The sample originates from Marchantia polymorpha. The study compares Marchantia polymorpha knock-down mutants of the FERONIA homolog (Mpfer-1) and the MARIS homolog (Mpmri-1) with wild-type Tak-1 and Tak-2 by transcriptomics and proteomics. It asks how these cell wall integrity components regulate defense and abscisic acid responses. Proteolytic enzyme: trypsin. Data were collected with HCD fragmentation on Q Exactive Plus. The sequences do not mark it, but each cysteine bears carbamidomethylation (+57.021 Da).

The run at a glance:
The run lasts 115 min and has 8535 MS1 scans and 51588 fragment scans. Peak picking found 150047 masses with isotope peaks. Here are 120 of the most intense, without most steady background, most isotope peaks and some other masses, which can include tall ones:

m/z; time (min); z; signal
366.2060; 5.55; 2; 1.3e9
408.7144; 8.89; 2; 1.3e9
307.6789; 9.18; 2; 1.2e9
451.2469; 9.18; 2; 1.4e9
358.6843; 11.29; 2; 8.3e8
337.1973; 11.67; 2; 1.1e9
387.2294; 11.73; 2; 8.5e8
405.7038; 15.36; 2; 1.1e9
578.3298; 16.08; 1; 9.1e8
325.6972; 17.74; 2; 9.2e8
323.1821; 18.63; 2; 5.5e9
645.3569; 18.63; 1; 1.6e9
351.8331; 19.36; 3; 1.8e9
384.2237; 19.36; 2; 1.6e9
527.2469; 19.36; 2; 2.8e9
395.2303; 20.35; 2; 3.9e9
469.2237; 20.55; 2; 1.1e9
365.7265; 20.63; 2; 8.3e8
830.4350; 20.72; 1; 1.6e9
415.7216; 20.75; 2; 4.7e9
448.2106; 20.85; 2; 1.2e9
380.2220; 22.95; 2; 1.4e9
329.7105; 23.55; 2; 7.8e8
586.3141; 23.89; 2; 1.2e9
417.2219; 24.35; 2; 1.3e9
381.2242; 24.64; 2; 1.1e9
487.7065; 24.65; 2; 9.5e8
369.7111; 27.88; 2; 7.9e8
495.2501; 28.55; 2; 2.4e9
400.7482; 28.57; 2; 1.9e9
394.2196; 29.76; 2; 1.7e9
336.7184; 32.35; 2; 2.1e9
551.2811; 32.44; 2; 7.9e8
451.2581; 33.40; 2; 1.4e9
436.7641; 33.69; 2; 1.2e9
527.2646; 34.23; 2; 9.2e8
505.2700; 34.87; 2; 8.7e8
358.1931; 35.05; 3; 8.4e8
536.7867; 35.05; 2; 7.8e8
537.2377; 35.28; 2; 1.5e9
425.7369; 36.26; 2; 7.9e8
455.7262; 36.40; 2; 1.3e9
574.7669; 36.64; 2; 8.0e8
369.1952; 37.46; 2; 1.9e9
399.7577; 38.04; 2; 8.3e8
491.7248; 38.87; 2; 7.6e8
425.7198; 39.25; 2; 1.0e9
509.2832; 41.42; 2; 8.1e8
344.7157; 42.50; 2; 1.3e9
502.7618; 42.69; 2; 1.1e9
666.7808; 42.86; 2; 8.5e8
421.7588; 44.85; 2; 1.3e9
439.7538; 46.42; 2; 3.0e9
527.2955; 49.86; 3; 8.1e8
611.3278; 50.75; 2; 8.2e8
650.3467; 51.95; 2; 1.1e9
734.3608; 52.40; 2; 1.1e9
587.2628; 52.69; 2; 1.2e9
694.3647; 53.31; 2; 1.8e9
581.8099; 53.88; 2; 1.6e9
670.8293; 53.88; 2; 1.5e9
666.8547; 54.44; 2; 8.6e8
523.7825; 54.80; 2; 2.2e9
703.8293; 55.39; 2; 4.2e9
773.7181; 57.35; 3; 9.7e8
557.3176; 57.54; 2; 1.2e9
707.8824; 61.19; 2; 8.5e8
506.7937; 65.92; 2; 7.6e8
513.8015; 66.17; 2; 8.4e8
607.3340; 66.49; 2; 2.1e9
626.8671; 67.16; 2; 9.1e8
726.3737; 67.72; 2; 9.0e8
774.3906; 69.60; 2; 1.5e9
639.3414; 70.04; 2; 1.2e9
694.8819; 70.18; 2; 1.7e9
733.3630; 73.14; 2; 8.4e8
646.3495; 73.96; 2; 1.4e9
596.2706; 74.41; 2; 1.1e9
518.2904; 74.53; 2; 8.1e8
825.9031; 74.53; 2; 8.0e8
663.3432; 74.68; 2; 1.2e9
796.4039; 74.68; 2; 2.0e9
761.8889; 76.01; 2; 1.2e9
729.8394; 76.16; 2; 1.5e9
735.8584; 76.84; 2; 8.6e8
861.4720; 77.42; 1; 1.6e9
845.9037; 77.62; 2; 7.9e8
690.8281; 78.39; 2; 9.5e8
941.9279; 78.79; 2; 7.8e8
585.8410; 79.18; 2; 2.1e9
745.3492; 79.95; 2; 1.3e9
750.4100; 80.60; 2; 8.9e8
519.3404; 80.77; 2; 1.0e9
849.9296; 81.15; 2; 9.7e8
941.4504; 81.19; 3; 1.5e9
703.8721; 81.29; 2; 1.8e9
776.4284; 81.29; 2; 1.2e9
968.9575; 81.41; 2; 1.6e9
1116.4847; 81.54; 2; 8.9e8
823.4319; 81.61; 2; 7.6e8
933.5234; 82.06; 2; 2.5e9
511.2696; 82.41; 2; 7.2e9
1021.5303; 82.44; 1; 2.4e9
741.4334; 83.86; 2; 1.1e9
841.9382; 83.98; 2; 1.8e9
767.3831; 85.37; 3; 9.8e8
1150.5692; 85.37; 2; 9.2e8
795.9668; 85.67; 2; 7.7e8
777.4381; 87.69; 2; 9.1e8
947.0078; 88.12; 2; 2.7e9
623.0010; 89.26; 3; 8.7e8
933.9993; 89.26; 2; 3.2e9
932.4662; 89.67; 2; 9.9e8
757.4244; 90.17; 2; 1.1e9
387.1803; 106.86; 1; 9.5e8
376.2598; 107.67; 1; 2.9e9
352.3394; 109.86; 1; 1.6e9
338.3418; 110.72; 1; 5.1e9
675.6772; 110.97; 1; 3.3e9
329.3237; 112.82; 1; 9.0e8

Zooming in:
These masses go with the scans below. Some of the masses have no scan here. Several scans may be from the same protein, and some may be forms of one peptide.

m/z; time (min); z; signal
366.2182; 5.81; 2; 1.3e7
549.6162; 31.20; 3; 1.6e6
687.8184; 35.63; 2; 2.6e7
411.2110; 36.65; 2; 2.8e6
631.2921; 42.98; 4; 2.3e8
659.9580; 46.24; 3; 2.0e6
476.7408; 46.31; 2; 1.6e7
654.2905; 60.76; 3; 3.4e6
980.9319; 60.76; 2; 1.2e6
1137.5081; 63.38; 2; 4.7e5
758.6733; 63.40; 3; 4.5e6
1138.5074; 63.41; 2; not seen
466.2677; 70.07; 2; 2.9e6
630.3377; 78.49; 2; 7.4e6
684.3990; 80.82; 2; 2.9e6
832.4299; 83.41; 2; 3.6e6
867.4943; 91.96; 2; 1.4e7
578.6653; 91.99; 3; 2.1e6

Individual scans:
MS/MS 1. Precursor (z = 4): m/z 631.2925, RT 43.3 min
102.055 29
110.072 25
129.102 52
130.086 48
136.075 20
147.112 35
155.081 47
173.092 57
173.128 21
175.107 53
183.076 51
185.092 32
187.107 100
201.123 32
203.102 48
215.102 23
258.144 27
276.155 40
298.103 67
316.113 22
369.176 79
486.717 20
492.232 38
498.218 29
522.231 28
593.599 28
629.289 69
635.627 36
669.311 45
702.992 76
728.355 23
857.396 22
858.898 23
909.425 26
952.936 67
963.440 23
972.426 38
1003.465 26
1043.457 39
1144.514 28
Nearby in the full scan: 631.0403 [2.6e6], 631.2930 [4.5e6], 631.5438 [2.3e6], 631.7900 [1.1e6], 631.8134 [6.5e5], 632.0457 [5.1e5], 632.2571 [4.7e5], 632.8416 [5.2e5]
First choice: not identified
Part of the spectrum fits: EADVTTSTSDKELTADEVHSEEK [z=4] - y1 at 147.112, y2 at 276.155, b3 at 316.113, y4 at 492.232, y5 at 629.289, y6 at 728.355, y7 at 857.396, y8 at 972.426, y9 at 1043.457, y10 at 1144.514

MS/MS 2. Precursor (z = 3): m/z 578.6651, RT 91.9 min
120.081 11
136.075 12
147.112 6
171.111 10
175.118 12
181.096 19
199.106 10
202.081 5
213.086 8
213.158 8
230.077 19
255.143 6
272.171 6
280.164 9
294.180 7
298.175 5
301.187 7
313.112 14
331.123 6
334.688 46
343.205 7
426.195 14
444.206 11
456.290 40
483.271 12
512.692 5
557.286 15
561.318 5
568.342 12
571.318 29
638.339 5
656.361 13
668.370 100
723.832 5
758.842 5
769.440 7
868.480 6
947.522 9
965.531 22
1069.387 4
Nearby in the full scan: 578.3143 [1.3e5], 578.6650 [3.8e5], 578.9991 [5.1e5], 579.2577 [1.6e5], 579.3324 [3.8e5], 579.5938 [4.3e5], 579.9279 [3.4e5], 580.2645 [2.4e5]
First choice: NDTILVLPTVPDLAPR
Estimated probability: 99%
Lower-ranked matches: none
From: Amidase domain-containing protein (AXG93_3719s1340, A0A176VM95)
Peak annotations: internal PT-CO at 171.111, y1 at 175.118, internal PT-H2O at 181.096, internal PT at 199.106, a2 at 202.081, internal PD at 213.086, internal LV at 213.158, b2 at 230.077, y2-NH3 at 255.143, y2 at 272.171, internal PTV-H2O at 280.164, internal PTV at 298.175, b3-H2O at 313.112, b3 at 331.123, y6++ at 334.688, y3 at 343.205, b4-H2O at 426.195, b4 at 444.206, y4 at 456.290, y9++ at 483.271, b5 at 557.286, y5 at 571.318, b6-H2O at 638.339, b6 at 656.361, y6 at 668.370, b7 at 769.440, y8 at 868.480, y9-H2O at 947.522, y9 at 965.531

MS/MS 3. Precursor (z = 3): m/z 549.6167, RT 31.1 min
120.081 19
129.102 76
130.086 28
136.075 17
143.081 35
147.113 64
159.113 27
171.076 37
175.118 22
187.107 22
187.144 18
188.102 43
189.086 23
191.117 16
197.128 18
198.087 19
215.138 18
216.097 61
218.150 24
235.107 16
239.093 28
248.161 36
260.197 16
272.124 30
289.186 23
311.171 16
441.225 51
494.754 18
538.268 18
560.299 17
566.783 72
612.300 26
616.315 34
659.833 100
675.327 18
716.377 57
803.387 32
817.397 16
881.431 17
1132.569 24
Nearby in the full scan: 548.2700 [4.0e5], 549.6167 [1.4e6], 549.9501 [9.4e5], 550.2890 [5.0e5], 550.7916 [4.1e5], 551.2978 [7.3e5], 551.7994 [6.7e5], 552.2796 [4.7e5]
First choice: NTLSVGSGKNEAAEAAK
Estimated probability: 99%
Lower-ranked matches: none
From: Amidase domain-containing protein (AXG93_3719s1340, A0A176VM95)
Peak annotations: y1-H2O at 129.102, y1-NH3 at 130.086, internal AA at 143.081, y1 at 147.113, internal SV-CO at 159.113, internal SV at 187.107, internal TL-CO at 187.144, a2 at 188.102, internal TL-H2O at 197.128, b2-H2O at 198.087, internal TL at 215.138, b2 at 216.097, y2 at 218.150, internal EAA at 272.124, y3 at 289.186, b3-H2O at 311.171, y10++ at 494.754, y11++ at 538.268, y6 at 560.299, y12++ at 566.783, y13++ at 616.315, y14++ at 659.833, y15++ at 716.377, y8 at 803.387, y12 at 1132.569

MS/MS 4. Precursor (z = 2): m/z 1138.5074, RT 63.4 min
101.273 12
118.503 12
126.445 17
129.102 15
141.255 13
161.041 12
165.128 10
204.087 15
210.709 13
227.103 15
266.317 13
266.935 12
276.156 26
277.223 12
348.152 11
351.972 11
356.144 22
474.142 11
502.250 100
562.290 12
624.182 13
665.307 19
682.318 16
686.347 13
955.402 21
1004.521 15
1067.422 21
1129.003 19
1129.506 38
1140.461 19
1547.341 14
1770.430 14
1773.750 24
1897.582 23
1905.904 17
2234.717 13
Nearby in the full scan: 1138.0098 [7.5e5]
First choice: KTGGLNDSVFDADDSSYPEEK via the M+2 peak
Estimated probability: 90%
Lower-ranked matches: none
From: starch synthase (Mp_1g14910, A0AAF6AQA3)
Peak annotations: y1-H2O at 129.102, y2 at 276.156, internal PEE at 356.144, y4 at 502.250, y5 at 665.307, b7 at 686.347, precursor-NH3++ at 1129.003, precursor-NH3++ iso1 at 1129.506, y10 at 1140.461

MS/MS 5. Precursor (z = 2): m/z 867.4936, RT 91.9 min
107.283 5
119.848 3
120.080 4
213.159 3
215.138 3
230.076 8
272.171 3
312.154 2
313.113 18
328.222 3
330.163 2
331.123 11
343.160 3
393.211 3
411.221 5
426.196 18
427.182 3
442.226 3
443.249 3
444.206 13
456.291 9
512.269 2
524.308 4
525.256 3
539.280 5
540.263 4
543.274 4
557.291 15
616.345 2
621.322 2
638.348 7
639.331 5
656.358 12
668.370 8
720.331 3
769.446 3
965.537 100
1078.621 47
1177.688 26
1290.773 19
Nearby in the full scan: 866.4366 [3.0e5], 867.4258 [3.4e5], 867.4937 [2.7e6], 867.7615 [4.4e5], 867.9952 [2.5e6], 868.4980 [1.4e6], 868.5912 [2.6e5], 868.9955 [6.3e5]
Same neutral mass as scan 2, in a different charge state and at about the same time. Recurring here: that scan's b4, b5, b6, b7, y2, y4, y6 and y9.
First choice: NDTILVLPTVPDLAPR
Estimated probability: 99%
Lower-ranked matches: none
From: Amidase domain-containing protein (AXG93_3719s1340, A0A176VM95)
Peak annotations: internal LV at 213.159, internal TI at 215.138, b2 at 230.076, y2 at 272.171, internal VPD at 312.154, b3-H2O at 313.113, internal TIL at 328.222, internal DTI at 330.163, b3 at 331.123, b4-H2O at 426.196, b4-NH3 at 427.182, internal DTIL at 443.249, b4 at 444.206, y4 at 456.291, b5-H2O at 539.280, b5-NH3 at 540.263, b5 at 557.291, b6-H2O at 638.348, b6-NH3 at 639.331, b6 at 656.358, y6 at 668.370, b7 at 769.446, y9 at 965.537, y10 at 1078.621, y11 at 1177.688, y12 at 1290.773

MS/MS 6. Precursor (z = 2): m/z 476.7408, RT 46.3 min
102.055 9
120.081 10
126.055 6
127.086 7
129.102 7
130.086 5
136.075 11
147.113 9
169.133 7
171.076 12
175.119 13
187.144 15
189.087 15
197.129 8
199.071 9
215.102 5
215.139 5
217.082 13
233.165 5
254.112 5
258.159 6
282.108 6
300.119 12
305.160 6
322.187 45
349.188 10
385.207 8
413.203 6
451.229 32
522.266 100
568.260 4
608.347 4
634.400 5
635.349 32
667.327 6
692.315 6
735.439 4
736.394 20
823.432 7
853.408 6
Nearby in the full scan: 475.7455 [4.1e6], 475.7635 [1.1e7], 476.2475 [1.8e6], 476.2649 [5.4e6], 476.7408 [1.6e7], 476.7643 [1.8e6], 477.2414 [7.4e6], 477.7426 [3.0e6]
First choice: ESTLAEFR
Estimated probability: 99%
Lower-ranked matches: none
From: Amidase domain-containing protein (AXG93_3719s1340, A0A176VM95)
Peak annotations: a1 at 102.055, imm F at 120.081, y1 at 175.119, internal TL-CO at 187.144, a2 at 189.087, internal TL-H2O at 197.129, b2-H2O at 199.071, internal TL at 215.139, b2 at 217.082, b3-H2O at 300.119, y2-NH3 at 305.160, y2 at 322.187, b4-H2O at 413.203, y3 at 451.229, y4 at 522.266, y5 at 635.349, y6 at 736.394, y7 at 823.432

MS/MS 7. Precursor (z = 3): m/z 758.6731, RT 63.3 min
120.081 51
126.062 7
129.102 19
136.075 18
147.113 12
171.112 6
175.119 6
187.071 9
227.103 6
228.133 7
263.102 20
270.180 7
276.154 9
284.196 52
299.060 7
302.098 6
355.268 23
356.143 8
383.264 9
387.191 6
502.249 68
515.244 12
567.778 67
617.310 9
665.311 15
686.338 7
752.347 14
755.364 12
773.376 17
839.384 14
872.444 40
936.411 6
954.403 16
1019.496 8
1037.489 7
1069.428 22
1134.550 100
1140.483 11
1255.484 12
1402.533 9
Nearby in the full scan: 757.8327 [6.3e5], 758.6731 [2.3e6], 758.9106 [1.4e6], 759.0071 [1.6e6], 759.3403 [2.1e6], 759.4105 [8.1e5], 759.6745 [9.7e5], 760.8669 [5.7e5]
First choice: KTGGLNDSVFDADDSSYPEEK
Estimated probability: 99%
Lower-ranked matches: none
From: starch synthase (Mp_1g14910, A0AAF6AQA3)
Peak annotations: imm F at 120.081, y1-H2O at 129.102, imm Y at 136.075, y1 at 147.113, internal GL at 171.112, internal DA at 187.071, internal PE at 227.103, internal LN at 228.133, internal FD at 263.102, y2 at 276.154, internal DAD at 302.098, internal PEE at 356.143, b8++ at 387.191, y4 at 502.249, b11++ at 567.778, y5 at 665.311, b7 at 686.338, y6 at 752.347, b8-H2O at 755.364, b8 at 773.376, y7 at 839.384, b9 at 872.444, y8 at 954.403, b10 at 1019.496, y9 at 1069.428, b11 at 1134.550, y10 at 1140.483, y11 at 1255.484

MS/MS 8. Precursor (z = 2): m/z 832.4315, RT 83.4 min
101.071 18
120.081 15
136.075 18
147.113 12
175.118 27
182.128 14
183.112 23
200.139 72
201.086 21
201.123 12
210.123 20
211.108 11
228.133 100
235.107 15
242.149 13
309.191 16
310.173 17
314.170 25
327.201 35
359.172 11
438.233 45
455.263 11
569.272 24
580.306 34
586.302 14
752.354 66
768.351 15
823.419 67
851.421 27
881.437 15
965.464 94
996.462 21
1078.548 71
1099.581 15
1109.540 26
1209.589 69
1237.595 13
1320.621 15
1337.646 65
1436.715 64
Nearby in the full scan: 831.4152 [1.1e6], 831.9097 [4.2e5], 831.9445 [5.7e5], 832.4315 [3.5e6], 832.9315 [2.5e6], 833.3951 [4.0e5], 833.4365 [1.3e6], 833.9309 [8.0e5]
First choice: QVVQMINVGDYIER
Estimated probability: 99%
Lower-ranked matches: none
From: Amidase domain-containing protein (AXG93_3719s1340, A0A176VM95)
Peak annotations: a1 at 101.071, imm Y at 136.075, y1 at 175.118, a2 at 200.139, b2-H2O at 210.123, b2-NH3 at 211.108, b2 at 228.133, b3-H2O at 309.191, b3-NH3 at 310.173, b3 at 327.201, internal VQM at 359.172, b4-NH3 at 438.233, b4 at 455.263, b5-NH3 at 569.272, y4 at 580.306, b5 at 586.302, y6 at 752.354, precursor-H2O++ at 823.419, y7 at 851.421, y8 at 965.464, y9 at 1078.548, y10 at 1209.589, y11-NH3 at 1320.621, y11 at 1337.646, y12 at 1436.715

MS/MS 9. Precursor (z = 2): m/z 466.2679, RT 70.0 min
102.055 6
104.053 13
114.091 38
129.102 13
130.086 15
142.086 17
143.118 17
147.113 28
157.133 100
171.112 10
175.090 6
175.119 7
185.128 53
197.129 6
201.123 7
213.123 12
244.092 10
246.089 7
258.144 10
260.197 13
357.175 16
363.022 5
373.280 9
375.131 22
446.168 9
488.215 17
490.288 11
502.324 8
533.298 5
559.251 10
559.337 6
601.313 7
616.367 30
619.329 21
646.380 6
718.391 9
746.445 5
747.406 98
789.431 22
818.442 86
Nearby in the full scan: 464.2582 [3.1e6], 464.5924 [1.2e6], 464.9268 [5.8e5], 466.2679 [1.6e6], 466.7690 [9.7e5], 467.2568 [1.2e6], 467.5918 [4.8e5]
First choice: LAMNELLK
Estimated probability: 99%
Lower-ranked matches: none
From: Amidase domain-containing protein (AXG93_3719s1340, A0A176VM95)
Peak annotations: imm E at 102.055, imm M at 104.053, y1-H2O at 129.102, y1-NH3 at 130.086, y1 at 147.113, a2 at 157.133, b2 at 185.128, internal NE at 244.092, internal MN at 246.089, y2 at 260.197, internal NEL at 357.175, y3 at 373.280, internal MNE at 375.131, internal AMNE at 446.168, internal MNEL at 488.215, y4 at 502.324, b5 at 559.251, y5 at 616.367, y6 at 747.406, y7 at 818.442

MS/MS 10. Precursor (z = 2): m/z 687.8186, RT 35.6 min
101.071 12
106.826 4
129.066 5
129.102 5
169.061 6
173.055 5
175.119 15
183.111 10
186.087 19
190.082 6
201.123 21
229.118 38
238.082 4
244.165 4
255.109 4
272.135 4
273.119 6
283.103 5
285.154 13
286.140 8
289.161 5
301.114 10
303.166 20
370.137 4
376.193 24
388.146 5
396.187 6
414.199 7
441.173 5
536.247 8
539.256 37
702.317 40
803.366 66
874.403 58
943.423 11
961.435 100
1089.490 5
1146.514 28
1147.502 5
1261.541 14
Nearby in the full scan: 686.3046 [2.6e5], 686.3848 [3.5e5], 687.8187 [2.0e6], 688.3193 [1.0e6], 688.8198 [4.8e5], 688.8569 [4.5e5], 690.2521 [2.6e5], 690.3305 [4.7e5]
First choice: LDGQSATYYSNR
Estimated probability: 99%
Lower-ranked matches: none
From: Amidase domain-containing protein (AXG93_3719s1340, A0A176VM95)
Peak annotations: imm Q at 101.071, internal DG at 173.055, y1 at 175.119, internal GQ at 186.087, a2 at 201.123, b2 at 229.118, internal GQS-H2O at 255.109, y2-NH3 at 272.135, internal GQS at 273.119, b3 at 286.140, y2 at 289.161, internal DGQ at 301.114, y3 at 376.193, internal DGQS at 388.146, b4-H2O at 396.187, b4 at 414.199, y9-H2O++ at 536.247, y4 at 539.256, y5 at 702.317, y6 at 803.366, y7 at 874.403, y8-H2O at 943.423, y8 at 961.435, y9 at 1089.490, y10 at 1146.514, y11 at 1261.541

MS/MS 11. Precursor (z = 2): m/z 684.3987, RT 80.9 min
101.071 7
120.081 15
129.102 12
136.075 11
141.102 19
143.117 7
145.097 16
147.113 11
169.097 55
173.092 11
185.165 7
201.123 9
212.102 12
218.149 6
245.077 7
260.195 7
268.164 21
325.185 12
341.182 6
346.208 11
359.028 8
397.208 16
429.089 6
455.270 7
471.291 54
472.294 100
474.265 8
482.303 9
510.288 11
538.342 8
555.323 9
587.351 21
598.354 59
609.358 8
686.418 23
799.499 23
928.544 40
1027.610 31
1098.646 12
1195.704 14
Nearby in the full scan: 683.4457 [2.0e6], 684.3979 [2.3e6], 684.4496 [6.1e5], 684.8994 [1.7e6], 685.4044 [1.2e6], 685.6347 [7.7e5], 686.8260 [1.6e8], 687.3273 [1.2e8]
First choice: TAPAVELVLQAGAK
Estimated probability: 99%
Lower-ranked matches: none
From: Amidase domain-containing protein (AXG93_3719s1340, A0A176VM95)
Peak annotations: imm Q at 101.071, y1-H2O at 129.102, internal AP-CO at 141.102, a2 at 145.097, y1 at 147.113, internal AP at 169.097, b2 at 173.092, y2-NH3 at 201.123, y2 at 218.149, internal PAV at 268.164, b4 at 341.182, y4 at 346.208, internal PAVE at 397.208, y5 at 474.265, internal PAVEL at 510.288, y6 at 587.351, y12++ at 598.354, internal PAVELV at 609.358, y7 at 686.418, y8 at 799.499, y9 at 928.544, y10 at 1027.610, y11 at 1098.646, y12 at 1195.704

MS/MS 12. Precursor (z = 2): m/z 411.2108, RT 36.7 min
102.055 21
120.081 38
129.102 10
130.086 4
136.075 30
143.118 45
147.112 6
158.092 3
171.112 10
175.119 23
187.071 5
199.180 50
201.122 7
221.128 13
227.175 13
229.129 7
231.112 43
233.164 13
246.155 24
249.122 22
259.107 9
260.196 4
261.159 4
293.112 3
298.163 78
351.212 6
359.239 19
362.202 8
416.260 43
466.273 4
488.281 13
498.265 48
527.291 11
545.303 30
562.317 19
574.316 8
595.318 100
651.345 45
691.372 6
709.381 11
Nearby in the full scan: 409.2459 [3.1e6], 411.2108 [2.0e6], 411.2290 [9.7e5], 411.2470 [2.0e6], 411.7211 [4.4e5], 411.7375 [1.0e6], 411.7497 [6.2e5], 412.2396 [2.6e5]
First choice: EFEGIAR
Estimated probability: 99%
Lower-ranked matches: none
From: starch synthase (Mp_1g14910, A0AAF6AQA3)
Peak annotations: a1 at 102.055, imm F at 120.081, y1-NH3 at 158.092, y1 at 175.119, y2-NH3 at 229.129, y2 at 246.155, a2 at 249.122, b2-H2O at 259.107, y3 at 359.239, y4 at 416.260, y5-H2O at 527.291, y5 at 545.303

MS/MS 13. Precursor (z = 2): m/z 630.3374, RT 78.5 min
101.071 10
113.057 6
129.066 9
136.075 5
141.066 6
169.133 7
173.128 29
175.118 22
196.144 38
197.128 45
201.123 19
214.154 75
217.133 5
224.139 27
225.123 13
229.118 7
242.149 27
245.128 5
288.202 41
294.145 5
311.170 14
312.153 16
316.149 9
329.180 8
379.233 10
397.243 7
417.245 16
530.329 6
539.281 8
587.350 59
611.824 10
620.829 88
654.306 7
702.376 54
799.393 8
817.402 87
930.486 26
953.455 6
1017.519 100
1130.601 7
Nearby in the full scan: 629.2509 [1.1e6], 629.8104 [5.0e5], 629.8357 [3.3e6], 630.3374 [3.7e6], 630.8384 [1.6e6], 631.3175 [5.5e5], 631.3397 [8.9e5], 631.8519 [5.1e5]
First choice: QLSLDDGLELR via the M+1 peak
Estimated probability: 99%
Lower-ranked matches: none
From: starch synthase (Mp_1g14910, A0AAF6AQA3)
Peak annotations: a1 at 101.071, internal LS-CO at 173.128, y1 at 175.118, internal LS at 201.123, a2 at 214.154, b2-H2O at 224.139, b2-NH3 at 225.123, internal LD at 229.118, b2 at 242.149, y2 at 288.202, b3-H2O at 311.170, b3-NH3 at 312.153, internal SLD at 316.149, b3 at 329.180, y3 at 417.245, y4 at 530.329, b5-H2O at 539.281, y5 at 587.350, precursor-H2O++ at 620.829, b6-H2O at 654.306, y6 at 702.376, y7-H2O at 799.393, y7 at 817.402, y8 at 930.486, b9-H2O at 953.455, y9 at 1017.519, y10 at 1130.601

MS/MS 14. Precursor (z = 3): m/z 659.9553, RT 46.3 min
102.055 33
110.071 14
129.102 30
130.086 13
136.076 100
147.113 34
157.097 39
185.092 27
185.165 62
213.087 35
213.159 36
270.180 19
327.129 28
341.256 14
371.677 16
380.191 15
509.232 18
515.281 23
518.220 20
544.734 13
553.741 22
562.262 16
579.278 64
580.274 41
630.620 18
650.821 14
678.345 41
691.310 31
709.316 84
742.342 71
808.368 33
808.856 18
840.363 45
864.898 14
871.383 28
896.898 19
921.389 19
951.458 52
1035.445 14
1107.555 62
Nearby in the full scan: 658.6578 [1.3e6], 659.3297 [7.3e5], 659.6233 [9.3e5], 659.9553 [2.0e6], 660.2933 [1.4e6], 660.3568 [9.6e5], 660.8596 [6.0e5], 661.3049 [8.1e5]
First choice: ELHEAEPDNAEYGDM[+15.9949]LK via the M+1 peak
Estimated probability: 99%
Lower-ranked matches: none
From: Survival of motor neuron-related-splicing factor 30 (AXG93_4019s1060, A0A176WKC1)
Peak annotations: a1 at 102.055, imm H at 110.071, y1-H2O at 129.102, y1-NH3 at 130.086, imm Y at 136.076, y1 at 147.113, internal PD-CO at 185.092, internal PD at 213.087, internal PDN at 327.129, y6++ at 371.677, b3 at 380.191, b4 at 509.232, y5-CH4SO at 515.281, b9++ at 518.220, b10-H2O++ at 544.734, b10++ at 553.741, b5-H2O at 562.262, y5 at 579.278, b5 at 580.274, y6-CH4SO at 678.345, b6-H2O at 691.310, b6 at 709.316, y6 at 742.342, y7 at 871.383, b8 at 921.389, b9 at 1035.445

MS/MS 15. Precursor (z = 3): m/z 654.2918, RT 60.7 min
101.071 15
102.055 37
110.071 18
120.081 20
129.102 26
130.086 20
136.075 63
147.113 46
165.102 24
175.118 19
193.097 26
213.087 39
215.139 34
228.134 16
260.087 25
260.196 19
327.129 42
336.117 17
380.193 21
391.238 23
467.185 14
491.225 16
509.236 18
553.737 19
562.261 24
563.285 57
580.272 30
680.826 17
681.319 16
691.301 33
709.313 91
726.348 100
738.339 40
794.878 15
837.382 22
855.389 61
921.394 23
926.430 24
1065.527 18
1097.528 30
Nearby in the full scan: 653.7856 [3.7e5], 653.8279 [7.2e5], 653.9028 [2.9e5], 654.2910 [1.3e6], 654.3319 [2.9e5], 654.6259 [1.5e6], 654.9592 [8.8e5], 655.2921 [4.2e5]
First choice: ELHEAEPDNAEYGDMLK
Estimated probability: 99%
Lower-ranked matches: none
From: Survival of motor neuron-related-splicing factor 30 (AXG93_4019s1060, A0A176WKC1)
Peak annotations: a1 at 102.055, imm H at 110.071, y1-H2O at 129.102, y1-NH3 at 130.086, imm Y at 136.075, y1 at 147.113, internal PD at 213.087, a2 at 215.139, y2 at 260.196, internal PDN at 327.129, internal YGD at 336.117, b3 at 380.193, y3 at 391.238, internal HEAE at 467.185, b4-H2O at 491.225, b4 at 509.236, b10++ at 553.737, b5-H2O at 562.261, y5 at 563.285, b5 at 580.272, a6 at 681.319, y12++ at 691.301, b6 at 709.313, y6 at 726.348, y7-H2O at 837.382, y7 at 855.389, b8 at 921.394, y8 at 926.430

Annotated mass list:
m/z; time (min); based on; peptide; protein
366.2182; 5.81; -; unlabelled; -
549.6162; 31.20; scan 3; NTLSVGSGKNEAAEAAK; Amidase domain-containing protein (A0A176VM95)
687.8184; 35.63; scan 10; LDGQSATYYSNR; Amidase domain-containing protein (A0A176VM95)
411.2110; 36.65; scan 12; EFEGIAR; starch synthase (A0AAF6AQA3)
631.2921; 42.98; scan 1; unlabelled; -
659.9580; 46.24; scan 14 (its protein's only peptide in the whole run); ELHEAEPDNAEYGDM[+15.9949]LK via the M+1 peak; Survival of motor neuron-related-splicing factor 30 (A0A176WKC1) (rests on one peptide)
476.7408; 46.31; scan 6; ESTLAEFR; Amidase domain-containing protein (A0A176VM95)
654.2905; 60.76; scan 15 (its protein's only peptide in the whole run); ELHEAEPDNAEYGDMLK; Survival of motor neuron-related-splicing factor 30 (A0A176WKC1) (rests on one peptide)
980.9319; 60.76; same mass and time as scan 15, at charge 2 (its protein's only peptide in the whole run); ELHEAEPDNAEYGDMLK; Survival of motor neuron-related-splicing factor 30 (A0A176WKC1) (rests on one peptide)
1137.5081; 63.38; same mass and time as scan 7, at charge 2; KTGGLNDSVFDADDSSYPEEK; starch synthase (A0AAF6AQA3)
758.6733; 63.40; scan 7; KTGGLNDSVFDADDSSYPEEK; starch synthase (A0AAF6AQA3)
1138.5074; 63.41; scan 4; KTGGLNDSVFDADDSSYPEEK via the M+2 peak; starch synthase (A0AAF6AQA3)
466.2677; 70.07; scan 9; LAMNELLK; Amidase domain-containing protein (A0A176VM95)
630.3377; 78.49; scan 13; QLSLDDGLELR via the M+1 peak; starch synthase (A0AAF6AQA3)
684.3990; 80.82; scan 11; TAPAVELVLQAGAK; Amidase domain-containing protein (A0A176VM95)
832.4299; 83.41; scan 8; QVVQMINVGDYIER; Amidase domain-containing protein (A0A176VM95)
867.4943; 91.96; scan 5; NDTILVLPTVPDLAPR; Amidase domain-containing protein (A0A176VM95)
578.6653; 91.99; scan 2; NDTILVLPTVPDLAPR; Amidase domain-containing protein (A0A176VM95)

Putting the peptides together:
- Scans 2, 3, 5, 6, 8, 9, 10 and 11: 7 peptides of Amidase domain-containing protein (AXG93_3719s1340, A0A176VM95). These scans cover residues 177-190, 349-362, 442-465, 470-477, 544-560 and 585-596 of its 673 residues.
- Scans 4, 7, 12 and 13: 3 peptides of starch synthase (Mp_1g14910, A0AAF6AQA3). These scans cover residues 534-544, 932-938 and 994-1014 of its 1082 residues.